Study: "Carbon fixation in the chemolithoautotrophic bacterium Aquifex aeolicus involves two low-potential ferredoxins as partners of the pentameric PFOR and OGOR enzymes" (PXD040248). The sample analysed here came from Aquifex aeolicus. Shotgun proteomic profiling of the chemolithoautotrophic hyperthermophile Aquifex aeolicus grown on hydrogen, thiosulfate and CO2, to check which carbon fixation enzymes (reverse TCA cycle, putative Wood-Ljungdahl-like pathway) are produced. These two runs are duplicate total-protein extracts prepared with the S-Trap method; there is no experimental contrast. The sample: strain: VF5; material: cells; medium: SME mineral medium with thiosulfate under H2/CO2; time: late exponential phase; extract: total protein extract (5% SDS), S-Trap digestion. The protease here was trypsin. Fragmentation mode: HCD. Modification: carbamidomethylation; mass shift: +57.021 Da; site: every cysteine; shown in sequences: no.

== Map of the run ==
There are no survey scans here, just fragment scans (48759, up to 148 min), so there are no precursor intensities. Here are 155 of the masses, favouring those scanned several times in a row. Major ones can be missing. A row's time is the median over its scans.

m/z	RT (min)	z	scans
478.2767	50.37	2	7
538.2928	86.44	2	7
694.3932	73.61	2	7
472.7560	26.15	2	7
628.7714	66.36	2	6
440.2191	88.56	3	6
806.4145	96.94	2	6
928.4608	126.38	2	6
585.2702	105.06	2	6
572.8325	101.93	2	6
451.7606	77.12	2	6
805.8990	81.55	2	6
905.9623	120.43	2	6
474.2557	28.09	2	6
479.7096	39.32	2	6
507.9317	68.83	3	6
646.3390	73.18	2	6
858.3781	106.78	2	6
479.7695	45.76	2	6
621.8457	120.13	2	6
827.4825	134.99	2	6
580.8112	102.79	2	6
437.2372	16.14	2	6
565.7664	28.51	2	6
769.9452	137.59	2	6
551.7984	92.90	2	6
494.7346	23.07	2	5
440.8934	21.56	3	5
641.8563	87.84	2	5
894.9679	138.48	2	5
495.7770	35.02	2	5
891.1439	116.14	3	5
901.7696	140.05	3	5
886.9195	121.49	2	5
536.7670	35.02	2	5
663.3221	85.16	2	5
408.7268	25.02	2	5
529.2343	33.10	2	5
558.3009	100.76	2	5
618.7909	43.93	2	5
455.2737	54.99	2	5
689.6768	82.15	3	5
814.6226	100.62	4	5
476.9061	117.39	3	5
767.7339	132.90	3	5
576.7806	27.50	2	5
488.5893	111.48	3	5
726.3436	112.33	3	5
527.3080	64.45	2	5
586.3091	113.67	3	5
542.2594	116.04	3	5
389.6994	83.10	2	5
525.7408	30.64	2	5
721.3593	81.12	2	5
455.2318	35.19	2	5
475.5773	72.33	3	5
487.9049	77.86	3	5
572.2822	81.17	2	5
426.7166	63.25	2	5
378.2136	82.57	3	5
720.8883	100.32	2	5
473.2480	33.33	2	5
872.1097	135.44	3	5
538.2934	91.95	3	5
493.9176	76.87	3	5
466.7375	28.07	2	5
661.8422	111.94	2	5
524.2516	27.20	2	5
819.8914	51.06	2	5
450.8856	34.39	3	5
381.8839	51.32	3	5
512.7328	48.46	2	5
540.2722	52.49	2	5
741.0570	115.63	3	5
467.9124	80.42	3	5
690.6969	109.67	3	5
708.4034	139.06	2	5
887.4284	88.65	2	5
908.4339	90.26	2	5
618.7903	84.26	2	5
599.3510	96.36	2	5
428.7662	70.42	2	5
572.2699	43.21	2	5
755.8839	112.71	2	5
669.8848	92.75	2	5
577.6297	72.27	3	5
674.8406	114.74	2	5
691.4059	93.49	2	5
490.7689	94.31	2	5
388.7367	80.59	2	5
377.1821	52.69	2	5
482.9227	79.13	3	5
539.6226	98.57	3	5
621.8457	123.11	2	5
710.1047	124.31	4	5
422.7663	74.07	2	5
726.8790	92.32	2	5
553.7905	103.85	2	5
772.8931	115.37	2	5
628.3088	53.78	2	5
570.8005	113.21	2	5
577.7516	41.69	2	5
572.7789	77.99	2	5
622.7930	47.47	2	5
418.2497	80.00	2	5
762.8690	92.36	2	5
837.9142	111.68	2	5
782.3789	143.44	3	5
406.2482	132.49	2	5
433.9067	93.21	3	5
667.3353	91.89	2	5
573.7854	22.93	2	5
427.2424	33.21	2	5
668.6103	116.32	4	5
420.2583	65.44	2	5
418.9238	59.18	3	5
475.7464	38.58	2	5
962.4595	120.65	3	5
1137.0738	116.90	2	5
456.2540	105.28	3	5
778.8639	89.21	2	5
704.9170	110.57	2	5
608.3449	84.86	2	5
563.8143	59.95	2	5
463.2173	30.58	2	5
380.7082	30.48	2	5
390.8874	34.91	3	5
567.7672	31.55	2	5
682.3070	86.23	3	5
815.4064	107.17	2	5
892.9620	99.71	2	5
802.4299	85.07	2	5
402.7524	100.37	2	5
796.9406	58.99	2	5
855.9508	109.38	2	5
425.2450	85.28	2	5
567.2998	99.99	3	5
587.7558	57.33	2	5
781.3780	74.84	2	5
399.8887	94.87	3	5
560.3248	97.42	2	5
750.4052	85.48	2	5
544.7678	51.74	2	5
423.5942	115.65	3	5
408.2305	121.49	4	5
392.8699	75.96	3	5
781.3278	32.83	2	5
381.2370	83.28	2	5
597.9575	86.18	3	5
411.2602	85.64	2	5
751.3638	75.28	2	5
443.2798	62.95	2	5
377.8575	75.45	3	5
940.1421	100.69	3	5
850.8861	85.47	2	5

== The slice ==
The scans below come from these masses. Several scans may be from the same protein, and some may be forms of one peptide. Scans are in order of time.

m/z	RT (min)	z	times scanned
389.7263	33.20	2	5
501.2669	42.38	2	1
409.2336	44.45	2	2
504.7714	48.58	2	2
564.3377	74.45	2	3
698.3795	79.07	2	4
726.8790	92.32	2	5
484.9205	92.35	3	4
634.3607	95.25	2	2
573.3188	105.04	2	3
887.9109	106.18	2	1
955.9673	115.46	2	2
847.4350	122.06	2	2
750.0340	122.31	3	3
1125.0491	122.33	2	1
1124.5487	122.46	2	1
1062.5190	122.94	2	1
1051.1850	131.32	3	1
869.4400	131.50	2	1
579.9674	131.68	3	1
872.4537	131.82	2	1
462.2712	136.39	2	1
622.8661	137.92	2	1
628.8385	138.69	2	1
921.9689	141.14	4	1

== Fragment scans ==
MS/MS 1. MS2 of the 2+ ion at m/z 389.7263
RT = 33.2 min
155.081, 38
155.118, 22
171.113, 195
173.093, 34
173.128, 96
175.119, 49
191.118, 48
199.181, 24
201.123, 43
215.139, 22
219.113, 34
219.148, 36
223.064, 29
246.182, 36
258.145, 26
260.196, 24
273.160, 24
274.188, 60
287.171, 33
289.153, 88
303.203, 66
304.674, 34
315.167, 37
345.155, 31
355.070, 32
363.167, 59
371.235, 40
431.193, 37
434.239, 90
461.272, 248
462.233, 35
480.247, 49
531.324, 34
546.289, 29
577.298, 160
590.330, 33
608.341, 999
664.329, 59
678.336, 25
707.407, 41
Plausible peptides: {"AVFASGVK": "99%"}
Ions assigned: y2 = 246.182; y3 = 303.203; y5 = 461.272; y6 = 608.341; y6^2 = 304.674; y7 = 707.407; b2 = 171.113; y6-18 = 590.330; int. FA-28 = 191.118; int. FA = 219.113; int. ASGV = 315.167; int. FASG = 363.167

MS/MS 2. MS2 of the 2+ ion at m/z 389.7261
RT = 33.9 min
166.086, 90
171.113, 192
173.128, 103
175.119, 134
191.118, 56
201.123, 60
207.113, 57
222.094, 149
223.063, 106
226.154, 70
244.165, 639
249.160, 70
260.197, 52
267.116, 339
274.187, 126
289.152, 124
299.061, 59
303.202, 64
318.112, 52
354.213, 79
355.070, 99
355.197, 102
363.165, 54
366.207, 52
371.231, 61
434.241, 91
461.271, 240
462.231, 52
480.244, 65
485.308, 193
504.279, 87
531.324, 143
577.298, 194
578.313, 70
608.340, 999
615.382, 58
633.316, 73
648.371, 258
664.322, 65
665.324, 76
Same precursor as scan 1. The peaks in common include that scan's b2, y3, y5 and y6.
Plausible peptides: {"AVFASGVK": "98%"}
Ions assigned: y3 = 303.202; y5 = 461.271; y6 = 608.340; b2 = 171.113; int. FASG = 363.165

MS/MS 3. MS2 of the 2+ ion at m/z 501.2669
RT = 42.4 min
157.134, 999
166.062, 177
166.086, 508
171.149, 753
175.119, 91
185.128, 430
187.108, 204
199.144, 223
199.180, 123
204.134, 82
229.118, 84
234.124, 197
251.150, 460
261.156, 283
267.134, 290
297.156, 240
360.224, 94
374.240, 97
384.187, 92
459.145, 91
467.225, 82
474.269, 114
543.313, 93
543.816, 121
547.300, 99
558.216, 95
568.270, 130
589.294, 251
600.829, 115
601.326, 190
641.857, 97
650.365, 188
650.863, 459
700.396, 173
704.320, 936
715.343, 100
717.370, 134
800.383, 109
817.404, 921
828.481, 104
Plausible peptides: {"ALIDDNNVK": "99%"}
Ions assigned: y3 = 360.224; y4 = 474.269; y5 = 589.294; y6 = 704.320; y7 = 817.404; b2 = 185.128; y7-17 = 800.383; a2 = 157.134; int. DDNN = 459.145

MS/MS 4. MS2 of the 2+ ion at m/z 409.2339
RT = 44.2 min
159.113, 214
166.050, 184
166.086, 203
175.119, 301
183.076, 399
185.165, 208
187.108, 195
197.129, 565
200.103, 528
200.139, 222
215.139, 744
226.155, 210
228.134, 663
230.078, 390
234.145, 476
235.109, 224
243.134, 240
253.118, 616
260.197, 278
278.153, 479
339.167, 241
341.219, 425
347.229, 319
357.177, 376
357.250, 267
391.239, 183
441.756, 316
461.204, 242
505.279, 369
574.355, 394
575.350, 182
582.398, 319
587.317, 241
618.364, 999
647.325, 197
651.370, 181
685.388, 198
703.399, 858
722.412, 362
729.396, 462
Plausible peptides: {"AQINIMK": "98%"}
Ions assigned: y2 = 278.153; y3 = 391.239; y4 = 505.279; y5 = 618.364; b2 = 200.103; y6-17 = 729.396; b2-17 = 183.076; int. INI = 341.219
Probably mixed in: IENLISK, charge 2, m/z 408.74; its peaks: y2 = 234.145; b2 = 243.134; y3 = 347.229; b3 = 357.177; y5 = 574.355; y6 = 703.399

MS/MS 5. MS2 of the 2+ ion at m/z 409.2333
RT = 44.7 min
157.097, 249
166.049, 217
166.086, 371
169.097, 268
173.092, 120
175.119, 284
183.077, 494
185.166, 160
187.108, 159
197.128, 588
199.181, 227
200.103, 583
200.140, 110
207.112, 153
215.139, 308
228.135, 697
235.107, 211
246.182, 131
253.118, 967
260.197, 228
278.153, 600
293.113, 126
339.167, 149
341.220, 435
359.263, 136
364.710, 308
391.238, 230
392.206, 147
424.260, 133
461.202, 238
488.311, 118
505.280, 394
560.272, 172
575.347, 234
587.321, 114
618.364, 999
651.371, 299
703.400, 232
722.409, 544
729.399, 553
Same precursor as scan 4. Shared peaks include that scan's b2, y2, y3, y4 and y5.
Plausible peptides: {"AQINIMK": "98%"}
Ions assigned: y2 = 278.153; y3 = 391.238; y4 = 505.280; y5 = 618.364; b2 = 200.103; y6-17 = 729.399; b2-17 = 183.077; int. INI = 341.220

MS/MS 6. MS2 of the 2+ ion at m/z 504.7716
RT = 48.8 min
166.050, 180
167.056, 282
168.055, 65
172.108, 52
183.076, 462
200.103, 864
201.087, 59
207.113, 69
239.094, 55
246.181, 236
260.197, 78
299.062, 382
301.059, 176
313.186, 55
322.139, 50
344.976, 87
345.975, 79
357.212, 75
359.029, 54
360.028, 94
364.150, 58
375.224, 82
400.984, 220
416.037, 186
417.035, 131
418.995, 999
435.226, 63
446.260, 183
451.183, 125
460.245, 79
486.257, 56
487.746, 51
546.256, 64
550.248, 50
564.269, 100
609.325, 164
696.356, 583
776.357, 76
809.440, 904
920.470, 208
Plausible peptides: {"AQLSYAEVK": "99%"}
Ions assigned: y2 = 246.181; y3 = 375.224; y4 = 446.260; y5 = 609.325; y6 = 696.356; y7 = 809.440; b2 = 200.103; b3 = 313.186; y3-18 = 357.212; y8-17 = 920.470; y8-18^2 = 460.245; b2-17 = 183.076; b5-17 = 546.256; a2 = 172.108; int. AE = 201.087; int. SYA = 322.139; int. YAE = 364.150; int. LSYA = 435.226; int. SYAE = 451.183

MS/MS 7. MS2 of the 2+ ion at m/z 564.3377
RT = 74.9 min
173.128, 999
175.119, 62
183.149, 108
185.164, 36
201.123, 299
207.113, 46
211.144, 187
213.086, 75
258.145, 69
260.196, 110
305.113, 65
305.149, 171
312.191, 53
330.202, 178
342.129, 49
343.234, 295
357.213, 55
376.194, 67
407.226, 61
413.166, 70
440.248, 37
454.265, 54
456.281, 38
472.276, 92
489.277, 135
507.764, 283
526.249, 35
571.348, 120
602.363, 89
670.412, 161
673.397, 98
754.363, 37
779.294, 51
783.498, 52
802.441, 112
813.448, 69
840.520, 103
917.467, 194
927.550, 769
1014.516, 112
Plausible peptides: {"TVSGLVVEPVK": "99%"}
Ions assigned: y3 = 343.234; y4 = 472.276; y5 = 571.348; y6 = 670.412; y7 = 783.498; y8 = 840.520; y9 = 927.550; b2 = 201.123; y4-18 = 454.265; b5-18 = 440.248; a2 = 173.128; int. SGL = 258.145; int. VSGL = 357.213
Probably mixed in: IPDEAILSNR, charge 2, m/z 564.31; its peaks: y1 = 175.119; b2 = 211.144; y3 = 376.194; y4 = 489.277; b5 = 526.249; y5 = 602.363; y6 = 673.397; y7 = 802.441; y8 = 917.467; y9 = 1014.516

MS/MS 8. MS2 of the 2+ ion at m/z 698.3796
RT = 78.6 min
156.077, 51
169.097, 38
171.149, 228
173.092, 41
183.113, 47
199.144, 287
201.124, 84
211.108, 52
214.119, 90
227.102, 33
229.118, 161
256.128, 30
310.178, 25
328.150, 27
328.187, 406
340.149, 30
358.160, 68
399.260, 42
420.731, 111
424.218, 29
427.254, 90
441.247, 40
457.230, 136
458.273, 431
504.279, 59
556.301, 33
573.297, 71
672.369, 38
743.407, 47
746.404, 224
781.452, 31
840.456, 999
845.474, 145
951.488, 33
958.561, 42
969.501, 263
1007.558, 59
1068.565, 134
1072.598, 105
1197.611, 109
Plausible peptides: {"VVEVEPAVDPVSR": "99%"}
Ions assigned: y4 = 458.273; y5 = 573.297; y6 = 672.369; y7 = 743.407; y8 = 840.456; y8^2 = 420.731; y9 = 969.501; y10 = 1068.565; y11 = 1197.611; b2 = 199.144; b3 = 328.187; b4 = 427.254; b5 = 556.301; y4-17 = 441.247; y9-18 = 951.488; b3-18 = 310.178; a2 = 171.149; a4 = 399.260; int. PA = 169.097; int. VE-28 = 201.124; int. VE-18 = 211.108; int. EP = 227.102; int. VE = 229.118; int. EVE-18 = 340.149; int. EVE = 358.160; int. VEVE = 457.230

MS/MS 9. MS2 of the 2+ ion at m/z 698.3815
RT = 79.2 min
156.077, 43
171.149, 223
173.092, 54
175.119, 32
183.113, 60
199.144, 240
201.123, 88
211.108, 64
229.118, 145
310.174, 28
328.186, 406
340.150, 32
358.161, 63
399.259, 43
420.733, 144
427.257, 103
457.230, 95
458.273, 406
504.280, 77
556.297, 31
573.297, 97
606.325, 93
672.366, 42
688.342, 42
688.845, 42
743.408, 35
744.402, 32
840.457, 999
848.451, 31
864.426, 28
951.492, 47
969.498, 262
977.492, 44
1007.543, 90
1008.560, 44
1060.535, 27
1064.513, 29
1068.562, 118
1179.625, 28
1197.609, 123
Same precursor as scan 8. Recurring here: scan 8's y5, y6, y7, y8, y8^2, y9, y10 and y11.
Plausible peptides: {"VVEVEPAVDPVSR": "90%"}
Ions assigned: y1 = 175.119; y4 = 458.273; y5 = 573.297; y6 = 672.366; y7 = 743.408; y8 = 840.457; y8^2 = 420.733; y9 = 969.498; y10 = 1068.562; y11 = 1197.609; b2 = 199.144; b3 = 328.186; b4 = 427.257; b5 = 556.297; y9-18 = 951.492; b3-18 = 310.174; a2 = 171.149; a4 = 399.259; int. VE-28 = 201.123; int. VE-18 = 211.108; int. VE = 229.118; int. EVE-18 = 340.150; int. EVE = 358.161; int. VEVE = 457.230

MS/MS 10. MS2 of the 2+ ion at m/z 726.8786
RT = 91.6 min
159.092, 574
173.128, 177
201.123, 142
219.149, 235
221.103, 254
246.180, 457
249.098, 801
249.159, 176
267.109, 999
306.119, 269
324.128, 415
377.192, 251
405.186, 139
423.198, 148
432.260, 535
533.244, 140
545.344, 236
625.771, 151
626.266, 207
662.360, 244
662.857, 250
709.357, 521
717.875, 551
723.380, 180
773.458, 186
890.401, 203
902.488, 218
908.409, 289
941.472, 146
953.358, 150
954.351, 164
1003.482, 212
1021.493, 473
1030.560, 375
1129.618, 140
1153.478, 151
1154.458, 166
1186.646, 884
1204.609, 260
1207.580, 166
Plausible peptides: {"EHGVQEVEIWVK": "99%"}
Ions assigned: y2 = 246.180; y3 = 432.260; y4 = 545.344; y6 = 773.458; y7 = 902.488; y8 = 1030.560; y9 = 1129.618; y10 = 1186.646; y11^2 = 662.360; b2 = 267.109; b3 = 324.128; b4 = 423.198; b8 = 908.409; b9 = 1021.493; b10 = 1207.580; b2-18 = 249.098; b3-18 = 306.119; b4-18 = 405.186; b5-18 = 533.244; b8-18 = 890.401; b9-18 = 1003.482; parent-18^2 = 717.875; imm W = 159.092; y11^2+i = 662.857

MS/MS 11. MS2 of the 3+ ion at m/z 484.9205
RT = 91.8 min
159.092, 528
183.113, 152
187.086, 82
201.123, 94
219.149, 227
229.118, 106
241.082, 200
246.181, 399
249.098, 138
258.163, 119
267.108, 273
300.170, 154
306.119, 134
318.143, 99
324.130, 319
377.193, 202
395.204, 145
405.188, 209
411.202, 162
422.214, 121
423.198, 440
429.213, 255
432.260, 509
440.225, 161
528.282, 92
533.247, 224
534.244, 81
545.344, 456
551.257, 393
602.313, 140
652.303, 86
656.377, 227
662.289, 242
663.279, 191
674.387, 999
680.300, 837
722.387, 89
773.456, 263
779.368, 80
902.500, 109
The same neutral mass as scan 10, in a different charge state and at about the same time. Shared peaks include that scan's b2, b3, b4, y2, y3, y4, y6 and y7.
Plausible peptides: {"EHGVQEVEIWVK": "99%"}
Ions assigned: y2 = 246.181; y3 = 432.260; y4 = 545.344; y5 = 674.387; y6 = 773.456; y7 = 902.500; b2 = 267.108; b3 = 324.130; b4 = 423.198; b5 = 551.257; b6 = 680.300; b7 = 779.368; y5-18 = 656.377; b2-18 = 249.098; b3-18 = 306.119; b4-18 = 405.188; b5-18 = 533.247; b6-18 = 662.289; b6-17 = 663.279; a4 = 395.204; a6 = 652.303; int. EV-28 = 201.123; int. EV = 229.118; int. IW = 300.170; int. EIW-18 = 411.202; int. HGVQ = 422.214; int. EIW = 429.213; int. VEIW = 528.282; imm W = 159.092

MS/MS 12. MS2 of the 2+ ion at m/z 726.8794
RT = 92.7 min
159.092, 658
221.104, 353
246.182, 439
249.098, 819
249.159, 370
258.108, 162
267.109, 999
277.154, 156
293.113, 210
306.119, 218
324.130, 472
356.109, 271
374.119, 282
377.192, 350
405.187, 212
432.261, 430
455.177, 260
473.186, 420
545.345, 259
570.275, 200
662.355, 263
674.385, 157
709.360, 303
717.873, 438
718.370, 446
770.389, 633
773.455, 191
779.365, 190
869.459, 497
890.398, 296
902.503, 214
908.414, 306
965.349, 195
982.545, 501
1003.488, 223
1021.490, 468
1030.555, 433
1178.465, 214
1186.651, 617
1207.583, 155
Same precursor as scan 10. Shared peaks include scan 10's y2, y3, y4, y6, y7, y8, y10 and y11^2.
Plausible peptides: {"EHGVQEVEIWVK": "99%"}
Ions assigned: y2 = 246.182; y3 = 432.261; y4 = 545.345; y5 = 674.385; y6 = 773.455; y7 = 902.503; y8 = 1030.555; y10 = 1186.651; y11^2 = 662.355; b2 = 267.109; b3 = 324.130; b7 = 779.365; b8 = 908.414; b9 = 1021.490; b10 = 1207.583; b2-18 = 249.098; b3-18 = 306.119; b4-18 = 405.187; b8-18 = 890.398; b9-18 = 1003.488; parent-18^2 = 717.873; parent-17^2 = 718.370; int. QE = 258.108; imm W = 159.092

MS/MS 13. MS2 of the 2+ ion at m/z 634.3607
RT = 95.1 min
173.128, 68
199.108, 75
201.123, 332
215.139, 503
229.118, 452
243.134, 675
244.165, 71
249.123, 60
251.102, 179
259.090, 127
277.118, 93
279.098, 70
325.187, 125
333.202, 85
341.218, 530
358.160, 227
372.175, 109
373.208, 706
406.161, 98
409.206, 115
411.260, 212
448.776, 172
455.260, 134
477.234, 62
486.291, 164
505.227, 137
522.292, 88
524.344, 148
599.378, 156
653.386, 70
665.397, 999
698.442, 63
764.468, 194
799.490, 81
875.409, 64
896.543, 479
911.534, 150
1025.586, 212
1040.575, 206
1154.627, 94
Plausible peptides: {"IEEPTVLIPEK": "99%"}
Ions assigned: y3 = 373.208; y4 = 486.291; y5 = 599.378; y6 = 698.442; y7 = 799.490; y8 = 896.543; y8^2 = 448.776; y9 = 1025.586; y10 = 1154.627; b2 = 243.134; b3 = 372.175; a2 = 215.139; int. TV-28 = 173.128; int. PT = 199.108; int. TV = 201.123; int. EE = 259.090; int. PTVL = 411.260; int. PTVLI = 524.344
Probably mixed in: VEEFVPINPPK, charge 2, m/z 634.85; its peaks: b2 = 229.118; y2 = 244.165; y3 = 341.218; b3 = 358.160; y4 = 455.260; b4 = 505.227; y6 = 665.397; y7 = 764.468; y8 = 911.534; y9 = 1040.575

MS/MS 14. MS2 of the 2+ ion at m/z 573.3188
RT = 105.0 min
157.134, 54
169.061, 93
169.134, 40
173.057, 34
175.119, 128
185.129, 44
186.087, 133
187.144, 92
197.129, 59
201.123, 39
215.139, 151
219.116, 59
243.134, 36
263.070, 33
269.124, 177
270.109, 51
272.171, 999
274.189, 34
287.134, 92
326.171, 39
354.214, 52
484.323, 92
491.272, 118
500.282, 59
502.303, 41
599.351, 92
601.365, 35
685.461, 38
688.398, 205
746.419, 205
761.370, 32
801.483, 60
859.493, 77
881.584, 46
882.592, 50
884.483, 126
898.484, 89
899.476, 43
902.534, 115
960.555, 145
Plausible peptides: {"GQTLFVIDPR": "99%"}
Ions assigned: y1 = 175.119; y2 = 272.171; y4 = 500.282; y5 = 599.351; y6 = 746.419; y8 = 960.555; b2 = 186.087; b3 = 287.134; b2-17 = 169.061; b3-18 = 269.124; b3-17 = 270.109; int. TL-28 = 187.144; int. TL-18 = 197.129; int. TL = 215.139; int. IDP = 326.171
Probably mixed in: EITISVVEVR, charge 2, m/z 572.83; its peaks: b2 = 243.134; y2 = 274.189; y5 = 601.365; y6 = 688.398; y7 = 801.483; y8 = 902.534

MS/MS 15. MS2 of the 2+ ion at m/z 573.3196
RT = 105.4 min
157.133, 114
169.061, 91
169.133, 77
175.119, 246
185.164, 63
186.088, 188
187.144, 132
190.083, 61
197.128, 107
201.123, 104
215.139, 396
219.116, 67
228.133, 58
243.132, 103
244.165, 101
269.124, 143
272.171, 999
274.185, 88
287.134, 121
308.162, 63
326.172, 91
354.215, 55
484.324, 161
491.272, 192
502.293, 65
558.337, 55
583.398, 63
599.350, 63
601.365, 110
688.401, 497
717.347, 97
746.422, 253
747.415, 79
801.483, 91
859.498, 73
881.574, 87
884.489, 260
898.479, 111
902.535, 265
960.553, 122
Same precursor as scan 14 and at about the same time. Shared peaks include scan 14's b2, b3, y1, y2, y5, y6 and y8.
Plausible peptides: {"GQTLFVIDPR": "99%"}
Ions assigned: y1 = 175.119; y2 = 272.171; y5 = 599.350; y6 = 746.422; y7 = 859.498; y8 = 960.553; b2 = 186.088; b3 = 287.134; b2-17 = 169.061; b3-18 = 269.124; int. IDP = 326.172

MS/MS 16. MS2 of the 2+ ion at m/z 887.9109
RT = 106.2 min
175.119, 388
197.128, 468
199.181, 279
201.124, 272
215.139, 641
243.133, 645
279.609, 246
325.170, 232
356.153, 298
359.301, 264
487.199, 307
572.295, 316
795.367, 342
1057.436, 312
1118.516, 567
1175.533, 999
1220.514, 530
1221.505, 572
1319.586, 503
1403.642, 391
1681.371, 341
Plausible peptides: none found

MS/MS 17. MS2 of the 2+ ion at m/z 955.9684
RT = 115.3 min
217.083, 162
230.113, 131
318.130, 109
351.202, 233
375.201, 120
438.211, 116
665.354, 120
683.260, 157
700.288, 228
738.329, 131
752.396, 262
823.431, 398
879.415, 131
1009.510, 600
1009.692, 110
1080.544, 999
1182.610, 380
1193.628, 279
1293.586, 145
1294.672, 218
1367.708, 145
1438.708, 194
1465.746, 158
Plausible peptides: {"TDTQGNTIAWASGGTVGFK": "99%"}
Ions assigned: y3 = 351.202; y7 = 665.354; y8 = 752.396; y9 = 823.431; y10 = 1009.510; y11 = 1080.544; y12 = 1193.628; y13 = 1294.672; y15 = 1465.746; b2 = 217.083; b3 = 318.130; b7-18 = 700.288; int. TQ = 230.113

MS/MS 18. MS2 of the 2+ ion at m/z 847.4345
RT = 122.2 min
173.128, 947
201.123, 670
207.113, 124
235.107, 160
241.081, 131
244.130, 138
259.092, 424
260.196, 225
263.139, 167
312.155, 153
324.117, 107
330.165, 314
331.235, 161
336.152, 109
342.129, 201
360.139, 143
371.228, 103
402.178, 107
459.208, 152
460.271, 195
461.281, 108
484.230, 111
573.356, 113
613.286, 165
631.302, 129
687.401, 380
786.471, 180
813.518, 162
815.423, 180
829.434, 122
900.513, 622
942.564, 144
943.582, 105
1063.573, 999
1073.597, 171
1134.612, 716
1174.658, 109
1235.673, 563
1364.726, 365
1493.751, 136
Plausible peptides: {"SLEETAYNVNLEALK": "99%"}
Ions assigned: y2 = 260.196; y3 = 331.235; y4 = 460.271; y5 = 573.356; y6 = 687.401; y7 = 786.471; y8 = 900.513; y9 = 1063.573; y10 = 1134.612; y11 = 1235.673; y13 = 1493.751; b2 = 201.123; b3 = 330.165; b4 = 459.208; b6 = 631.302; b3-18 = 312.155; b6-18 = 613.286; a2 = 173.128; int. AY-28 = 207.113; int. AY = 235.107; int. EE-18 = 241.081; int. EE = 259.092; int. TAY = 336.152; int. EET-18 = 342.129; int. EET = 360.139

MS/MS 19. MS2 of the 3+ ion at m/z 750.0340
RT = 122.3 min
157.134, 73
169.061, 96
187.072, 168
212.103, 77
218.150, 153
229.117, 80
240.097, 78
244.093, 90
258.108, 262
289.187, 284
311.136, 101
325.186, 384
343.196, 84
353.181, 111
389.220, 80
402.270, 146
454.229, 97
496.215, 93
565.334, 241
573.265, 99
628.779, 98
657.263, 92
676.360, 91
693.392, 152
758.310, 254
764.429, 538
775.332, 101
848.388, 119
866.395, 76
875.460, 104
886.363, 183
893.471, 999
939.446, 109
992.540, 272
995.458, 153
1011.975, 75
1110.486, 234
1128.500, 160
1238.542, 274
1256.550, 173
Plausible peptides: {"EGAITQHEFDQVEAQYLAAK": "99%"}
Ions assigned: y2 = 218.150; y3 = 289.187; y4 = 402.270; y5 = 565.334; y6 = 693.392; y7 = 764.429; y8 = 893.471; y9 = 992.540; y16^2 = 939.446; b2 = 187.072; b3 = 258.108; b8 = 866.395; b10 = 1128.500; b11 = 1256.550; b11^2 = 628.779; y6-17 = 676.360; y8-18 = 875.460; b2-18 = 169.061; b3-18 = 240.097; b4-18 = 353.181; b5-18 = 454.229; b8-18 = 848.388; b9-18 = 995.458; b10-18 = 1110.486; b11-18 = 1238.542; int. VE = 229.117; int. DQ = 244.093; int. ITQ-18 = 325.186; int. ITQ = 343.196; int. TQHE = 496.215

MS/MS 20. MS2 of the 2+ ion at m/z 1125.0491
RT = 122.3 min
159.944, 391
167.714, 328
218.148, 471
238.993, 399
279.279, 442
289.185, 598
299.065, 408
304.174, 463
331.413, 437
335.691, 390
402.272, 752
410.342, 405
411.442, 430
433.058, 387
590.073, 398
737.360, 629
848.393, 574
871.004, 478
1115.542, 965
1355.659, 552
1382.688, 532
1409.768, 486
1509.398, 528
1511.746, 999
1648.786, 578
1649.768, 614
Plausible peptides: {"EGAITQHEFDQVEAQYLAAK at M+1": "90%"}
Ions assigned: y2 = 218.148; y3 = 289.185; y4 = 402.272; y12 = 1382.688; y13 = 1511.746; y14 = 1648.786; b7 = 737.360; b8-18 = 848.393; parent-18^2 = 1115.542

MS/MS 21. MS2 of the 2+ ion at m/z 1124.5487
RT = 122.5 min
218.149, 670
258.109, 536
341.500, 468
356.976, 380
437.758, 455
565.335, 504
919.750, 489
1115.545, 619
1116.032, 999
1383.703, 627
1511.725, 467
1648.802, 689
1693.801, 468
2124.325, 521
The same neutral mass as scan 19, at another charge and at about the same time. The peaks in common include that scan's b3, y2 and y5.
Plausible peptides: {"EGAITQHEFDQVEAQYLAAK": "90%"}
Ions assigned: y2 = 218.149; y5 = 565.335; y14 = 1648.802; b3 = 258.109; parent-18^2 = 1115.545; parent-17^2 = 1116.032

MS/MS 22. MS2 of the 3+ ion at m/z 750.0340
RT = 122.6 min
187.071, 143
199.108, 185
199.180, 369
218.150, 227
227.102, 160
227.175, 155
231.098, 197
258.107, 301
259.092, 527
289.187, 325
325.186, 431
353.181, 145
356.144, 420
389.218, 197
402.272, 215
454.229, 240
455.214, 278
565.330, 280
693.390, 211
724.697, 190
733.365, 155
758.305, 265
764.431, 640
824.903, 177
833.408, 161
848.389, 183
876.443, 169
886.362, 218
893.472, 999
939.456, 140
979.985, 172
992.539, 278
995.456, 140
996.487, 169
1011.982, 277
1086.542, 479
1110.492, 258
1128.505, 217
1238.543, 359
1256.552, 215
Same precursor as scan 19 and at about the same time. The peaks in common include scan 19's y3, y4, y5, y6, y7, y8, y9 and y16^2.
Plausible peptides: {"EGAITQHEFDQVEAQYLAAK": "99%"}
Ions assigned: y2 = 218.150; y3 = 289.187; y4 = 402.272; y5 = 565.330; y6 = 693.390; y7 = 764.431; y8 = 893.472; y9 = 992.539; y14^2 = 824.903; y16^2 = 939.456; b2 = 187.071; b3 = 258.107; b10 = 1128.505; b11 = 1256.552; y8-17 = 876.443; b4-18 = 353.181; b5-18 = 454.229; b8-18 = 848.389; b9-18 = 995.456; b10-18 = 1110.492; b11-18 = 1238.543

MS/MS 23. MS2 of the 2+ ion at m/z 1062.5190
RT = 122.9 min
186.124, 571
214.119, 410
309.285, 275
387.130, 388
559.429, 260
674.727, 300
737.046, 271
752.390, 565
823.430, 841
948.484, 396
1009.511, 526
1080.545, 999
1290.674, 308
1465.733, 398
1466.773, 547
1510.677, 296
Against scan 17, the neutral mass is about 213.10 Da heavier. Recurring here: that scan's y8, y9, y10, y11 and y15.
Plausible peptides: {"NVTDTQGNTIAWASGGTVGFK": "90%"}
Ions assigned: y8 = 752.390; y9 = 823.430; y10 = 1009.511; y11 = 1080.545; y15 = 1465.733; b2 = 214.119; a2 = 186.124

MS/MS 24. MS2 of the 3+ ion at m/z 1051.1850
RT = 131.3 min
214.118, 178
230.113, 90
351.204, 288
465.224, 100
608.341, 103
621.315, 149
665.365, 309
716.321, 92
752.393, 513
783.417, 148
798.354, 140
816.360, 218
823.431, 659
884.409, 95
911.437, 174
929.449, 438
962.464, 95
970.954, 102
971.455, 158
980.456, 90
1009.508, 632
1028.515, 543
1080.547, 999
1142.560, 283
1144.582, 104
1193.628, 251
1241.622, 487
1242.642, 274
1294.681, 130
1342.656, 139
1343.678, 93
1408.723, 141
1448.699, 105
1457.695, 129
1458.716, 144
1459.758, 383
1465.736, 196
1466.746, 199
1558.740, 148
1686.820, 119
Relative to scan 23, the neutral mass is about 1027.51 Da heavier. Recurring here: scan 23's y8, y9, y10, y11 and y15. Shifted by that mass: that scan's b2 to 1241.622 (b11 here).
Plausible peptides: {"HTTFNNTIVNVTDTQGNTIAWASGGTVGFK": "99%"}
Ions assigned: y3 = 351.204; y6 = 608.341; y7 = 665.365; y8 = 752.393; y9 = 823.431; y10 = 1009.508; y11 = 1080.547; y12 = 1193.628; y13 = 1294.681; y14 = 1408.723; y15 = 1465.736; b7 = 816.360; b8 = 929.449; b8^2 = 465.224; b9 = 1028.515; b10 = 1142.560; b11 = 1241.622; b11^2 = 621.315; b12 = 1342.656; b13 = 1457.695; b14 = 1558.740; b15 = 1686.820; y15-17 = 1448.699; b7-18 = 798.354; b8-18 = 911.437; b18-18^2 = 970.954; b18-17^2 = 971.455; int. VN = 214.118; int. TQ = 230.113; y15+i = 1466.746

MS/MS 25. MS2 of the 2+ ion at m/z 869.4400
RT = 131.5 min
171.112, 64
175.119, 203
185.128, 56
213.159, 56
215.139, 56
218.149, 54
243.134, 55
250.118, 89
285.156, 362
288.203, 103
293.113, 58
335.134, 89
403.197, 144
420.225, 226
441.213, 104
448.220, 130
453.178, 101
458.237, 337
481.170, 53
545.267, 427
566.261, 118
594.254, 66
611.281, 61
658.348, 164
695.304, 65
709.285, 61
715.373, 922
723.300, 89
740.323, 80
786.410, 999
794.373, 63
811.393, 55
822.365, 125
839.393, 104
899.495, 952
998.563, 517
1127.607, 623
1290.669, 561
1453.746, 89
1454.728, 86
Plausible peptides: {"LGNYYEVLAGLSPGER": "99%"}
Ions assigned: y1 = 175.119; y4 = 458.237; y5 = 545.267; y6 = 658.348; y7 = 715.373; y8 = 786.410; y9 = 899.495; y10 = 998.563; y11 = 1127.607; y12 = 1290.669; y13 = 1453.746; b2 = 171.112; b3 = 285.156; b4 = 448.220; b5 = 611.281; b6 = 740.323; b7 = 839.393; y4-17 = 441.213; b5-17 = 594.254; b6-17 = 723.300; b7-17 = 822.365; a4 = 420.225; a7 = 811.393; int. LA = 185.128; int. VL = 213.159; int. YE = 293.113; int. GNY = 335.134

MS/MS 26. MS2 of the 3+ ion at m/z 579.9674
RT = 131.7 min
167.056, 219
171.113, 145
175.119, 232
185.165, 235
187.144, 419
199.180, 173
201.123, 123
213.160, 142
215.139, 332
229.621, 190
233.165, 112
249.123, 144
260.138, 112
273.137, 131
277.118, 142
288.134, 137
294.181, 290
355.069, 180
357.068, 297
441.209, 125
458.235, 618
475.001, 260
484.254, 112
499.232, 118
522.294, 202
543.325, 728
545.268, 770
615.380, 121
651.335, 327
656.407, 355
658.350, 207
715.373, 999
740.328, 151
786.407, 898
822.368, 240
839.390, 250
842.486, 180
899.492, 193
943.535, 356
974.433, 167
Same neutral mass as scan 25, in a different charge state and at about the same time. Shared peaks include that scan's b7, y1, y4, y5, y6, y7, y8 and y9.
Plausible peptides: {"LGNYYEVLAGLSPGER": "99%"}
Ions assigned: y1 = 175.119; y4 = 458.235; y4^2 = 229.621; y5 = 545.268; y5^2 = 273.137; y6 = 658.350; y7 = 715.373; y8 = 786.407; y9 = 899.492; b2 = 171.113; b6 = 740.328; b7 = 839.390; y4-17 = 441.209; b7-17 = 822.368; int. VL-28 = 185.165; int. LS = 201.123; int. VL = 213.160
Probably mixed in: TLTWLPSLAR, charge 2, m/z 579.34; its peaks: b2 = 215.139; y5 = 543.325; y6 = 656.407; y7 = 842.486; y8 = 943.535

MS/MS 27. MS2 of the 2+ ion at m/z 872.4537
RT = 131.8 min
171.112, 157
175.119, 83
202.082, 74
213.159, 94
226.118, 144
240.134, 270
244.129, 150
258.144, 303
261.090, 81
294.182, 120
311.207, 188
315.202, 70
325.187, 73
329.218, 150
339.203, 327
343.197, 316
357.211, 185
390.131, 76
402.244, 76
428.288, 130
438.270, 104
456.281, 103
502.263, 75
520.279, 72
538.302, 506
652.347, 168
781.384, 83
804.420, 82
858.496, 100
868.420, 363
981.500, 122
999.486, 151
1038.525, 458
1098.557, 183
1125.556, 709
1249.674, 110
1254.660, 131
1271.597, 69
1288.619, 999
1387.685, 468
Plausible peptides: {"IGSVVYSGISENPFFK": "99%"}
Ions assigned: y2 = 294.182; y4 = 538.302; y5 = 652.347; y6 = 781.384; y7 = 868.420; y8 = 981.500; y9 = 1038.525; y10 = 1125.556; y11 = 1288.619; y12 = 1387.685; b2 = 171.112; b3 = 258.144; b4 = 357.211; b5 = 456.281; y11-17 = 1271.597; b3-18 = 240.134; b4-18 = 339.203; b5-18 = 438.270; a4 = 329.218; a5 = 428.288; int. GSV-18 = 226.118; int. GSV = 244.129; int. GSVV = 343.197

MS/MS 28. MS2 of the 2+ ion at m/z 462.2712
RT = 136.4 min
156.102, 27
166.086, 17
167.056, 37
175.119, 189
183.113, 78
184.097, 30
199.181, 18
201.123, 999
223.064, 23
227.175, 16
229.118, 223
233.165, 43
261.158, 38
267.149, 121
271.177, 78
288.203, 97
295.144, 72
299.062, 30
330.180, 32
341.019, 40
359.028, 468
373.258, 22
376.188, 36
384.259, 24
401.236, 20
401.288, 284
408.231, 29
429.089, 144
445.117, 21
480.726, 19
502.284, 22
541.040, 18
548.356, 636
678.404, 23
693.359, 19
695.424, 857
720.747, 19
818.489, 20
Plausible peptides: {"DLFFIIR": "99%"}
Ions assigned: y1 = 175.119; y2 = 288.203; y3 = 401.288; y4 = 548.356; y5 = 695.424; b2 = 229.118; b3 = 376.188; y2-17 = 271.177; y3-17 = 384.259; y5-17 = 678.404; a2 = 201.123; int. II-28 = 199.181; int. II = 227.175; int. LF-28 = 233.165; int. LF = 261.158; int. FF-28 = 267.149; int. FF = 295.144; int. LFF = 408.231

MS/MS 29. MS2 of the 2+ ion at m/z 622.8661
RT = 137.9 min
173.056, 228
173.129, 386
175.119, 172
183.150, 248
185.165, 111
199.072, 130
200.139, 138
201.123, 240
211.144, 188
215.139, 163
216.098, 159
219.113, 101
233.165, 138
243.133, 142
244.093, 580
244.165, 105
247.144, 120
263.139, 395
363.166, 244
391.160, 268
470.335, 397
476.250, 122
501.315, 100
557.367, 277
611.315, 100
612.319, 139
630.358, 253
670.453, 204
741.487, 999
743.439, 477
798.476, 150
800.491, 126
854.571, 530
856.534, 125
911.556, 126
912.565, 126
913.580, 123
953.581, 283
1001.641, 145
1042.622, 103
Plausible peptides: {"N[Deamidated]GAFIALSPILK": "95%"}
Ions assigned: y4 = 470.335; y5 = 557.367; y6 = 670.453; y7 = 741.487; y8 = 854.571; y9 = 1001.641; b2 = 173.056; b3 = 244.093; b4 = 391.160; a3 = 216.098; a4 = 363.166; int. LS-28 = 173.129; int. PI-28 = 183.150; int. LS = 201.123; int. PI = 211.144; int. AF = 219.113

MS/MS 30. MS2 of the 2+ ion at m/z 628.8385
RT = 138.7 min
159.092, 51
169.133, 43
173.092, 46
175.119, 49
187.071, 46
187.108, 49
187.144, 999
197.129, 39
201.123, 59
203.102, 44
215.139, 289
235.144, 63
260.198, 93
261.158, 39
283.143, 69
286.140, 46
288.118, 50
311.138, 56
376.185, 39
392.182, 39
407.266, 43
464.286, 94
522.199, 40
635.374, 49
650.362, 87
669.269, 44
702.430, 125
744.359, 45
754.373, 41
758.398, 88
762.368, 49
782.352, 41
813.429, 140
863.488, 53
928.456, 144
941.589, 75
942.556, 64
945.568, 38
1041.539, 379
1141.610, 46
Plausible peptides: {"TILDYWGFIK at M+1": "99%"}
Ions assigned: y2 = 260.198; y3 = 407.266; y4 = 464.286; y5 = 650.362; y6 = 813.429; y7 = 928.456; y8 = 1041.539; b2 = 215.139; b2-18 = 197.129; a2 = 187.144; int. FI = 261.158; int. LDY = 392.182; int. DYWG = 522.199; imm W = 159.092

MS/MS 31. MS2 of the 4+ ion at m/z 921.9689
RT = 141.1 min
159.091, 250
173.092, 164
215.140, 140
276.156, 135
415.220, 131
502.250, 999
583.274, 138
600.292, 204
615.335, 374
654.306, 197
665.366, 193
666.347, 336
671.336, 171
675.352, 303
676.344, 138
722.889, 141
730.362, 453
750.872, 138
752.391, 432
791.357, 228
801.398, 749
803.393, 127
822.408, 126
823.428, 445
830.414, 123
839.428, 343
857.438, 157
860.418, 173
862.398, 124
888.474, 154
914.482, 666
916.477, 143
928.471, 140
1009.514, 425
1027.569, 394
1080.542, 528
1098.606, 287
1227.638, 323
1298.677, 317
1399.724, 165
Compared with scan 24, the neutral mass is about 533.31 Da heavier. The peaks in common include that scan's y7, y8, y9, y10 and y11.
Plausible peptides: {"AIVHIHTTFNNTIVNVTDTQGNTIAWASGGTVGFK": "60%"}
Ions assigned: y7 = 665.366; y8 = 752.391; y9 = 823.428; y10 = 1009.514; y11 = 1080.542; b12^2 = 675.352; b12-18^2 = 666.347; b13-18^2 = 722.889; imm W = 159.091

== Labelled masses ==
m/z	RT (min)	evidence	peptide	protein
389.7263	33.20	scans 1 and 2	AVFASGVK	rpsK
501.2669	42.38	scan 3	ALIDDNNVK	acrE
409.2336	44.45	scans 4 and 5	AQINIMK	acrE
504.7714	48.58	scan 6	AQLSYAEVK	acrE
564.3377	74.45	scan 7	TVSGLVVEPVK	acrE
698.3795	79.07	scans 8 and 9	VVEVEPAVDPVSR	acrE
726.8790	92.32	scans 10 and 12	EHGVQEVEIWVK	rpsK
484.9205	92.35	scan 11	EHGVQEVEIWVK	rpsK
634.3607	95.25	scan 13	IEEPTVLIPEK	acrE
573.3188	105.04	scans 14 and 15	GQTLFVIDPR	acrE
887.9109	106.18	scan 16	no label	-
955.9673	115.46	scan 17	TDTQGNTIAWASGGTVGFK	rpsK
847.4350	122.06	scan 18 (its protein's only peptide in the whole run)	SLEETAYNVNLEALK	cafA (rests on one peptide)
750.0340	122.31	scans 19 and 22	EGAITQHEFDQVEAQYLAAK	acrE
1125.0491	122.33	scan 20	EGAITQHEFDQVEAQYLAAK at M+1	acrE
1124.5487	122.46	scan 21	EGAITQHEFDQVEAQYLAAK	acrE
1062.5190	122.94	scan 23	NVTDTQGNTIAWASGGTVGFK	rpsK
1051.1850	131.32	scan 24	HTTFNNTIVNVTDTQGNTIAWASGGTVGFK	rpsK
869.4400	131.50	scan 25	LGNYYEVLAGLSPGER	acrE
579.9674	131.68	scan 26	LGNYYEVLAGLSPGER	acrE
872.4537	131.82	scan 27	IGSVVYSGISENPFFK	Cell shape-determining protein MreC (O67014)
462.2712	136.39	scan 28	DLFFIIR	Cell shape-determining protein MreC (O67014)
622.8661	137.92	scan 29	N[Deamidated]GAFIALSPILK	Cell shape-determining protein MreC (O67014)
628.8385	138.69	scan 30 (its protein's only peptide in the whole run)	TILDYWGFIK at M+1	cafA (rests on one peptide)
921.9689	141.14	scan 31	AIVHIHTTFNNTIVNVTDTQGNTIAWASGGTVGFK (uncertain)	rpsK, if the peptide is right

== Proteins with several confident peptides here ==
- Scans 1, 2, 10, 11, 12, 17, 23 and 24: 5 peptides of Small ribosomal subunit protein uS11 (rpsK, O66485). These scans cover residues 20-49, 72-83 and 95-102 of its 125 residues. Scan 31 may belong here too.
- Scans 3, 4, 5, 6, 7, 8, 9, 13, 14, 15, 19, 20, 21, 22, 25 and 26: 9 peptides of Acriflavin resistance protein AcrE (acrE, O66917). These scans cover residues 41-51, 94-103, 107-113, 146-165, 187-195, 262-274, 280-288, 301-311 and 342-357 of its 374 residues.
- Scans 18 and 30: 2 peptides of Cytoplasmic axial filament protein (cafA, O67311). These scans cover residues 200-209 and 291-305 of its 458 residues.
- Scans 27, 28 and 29: 3 peptides of Cell shape-determining protein MreC (aq_847, O67014). These scans cover residues 36-47, 128-134 and 228-243 of its 264 residues.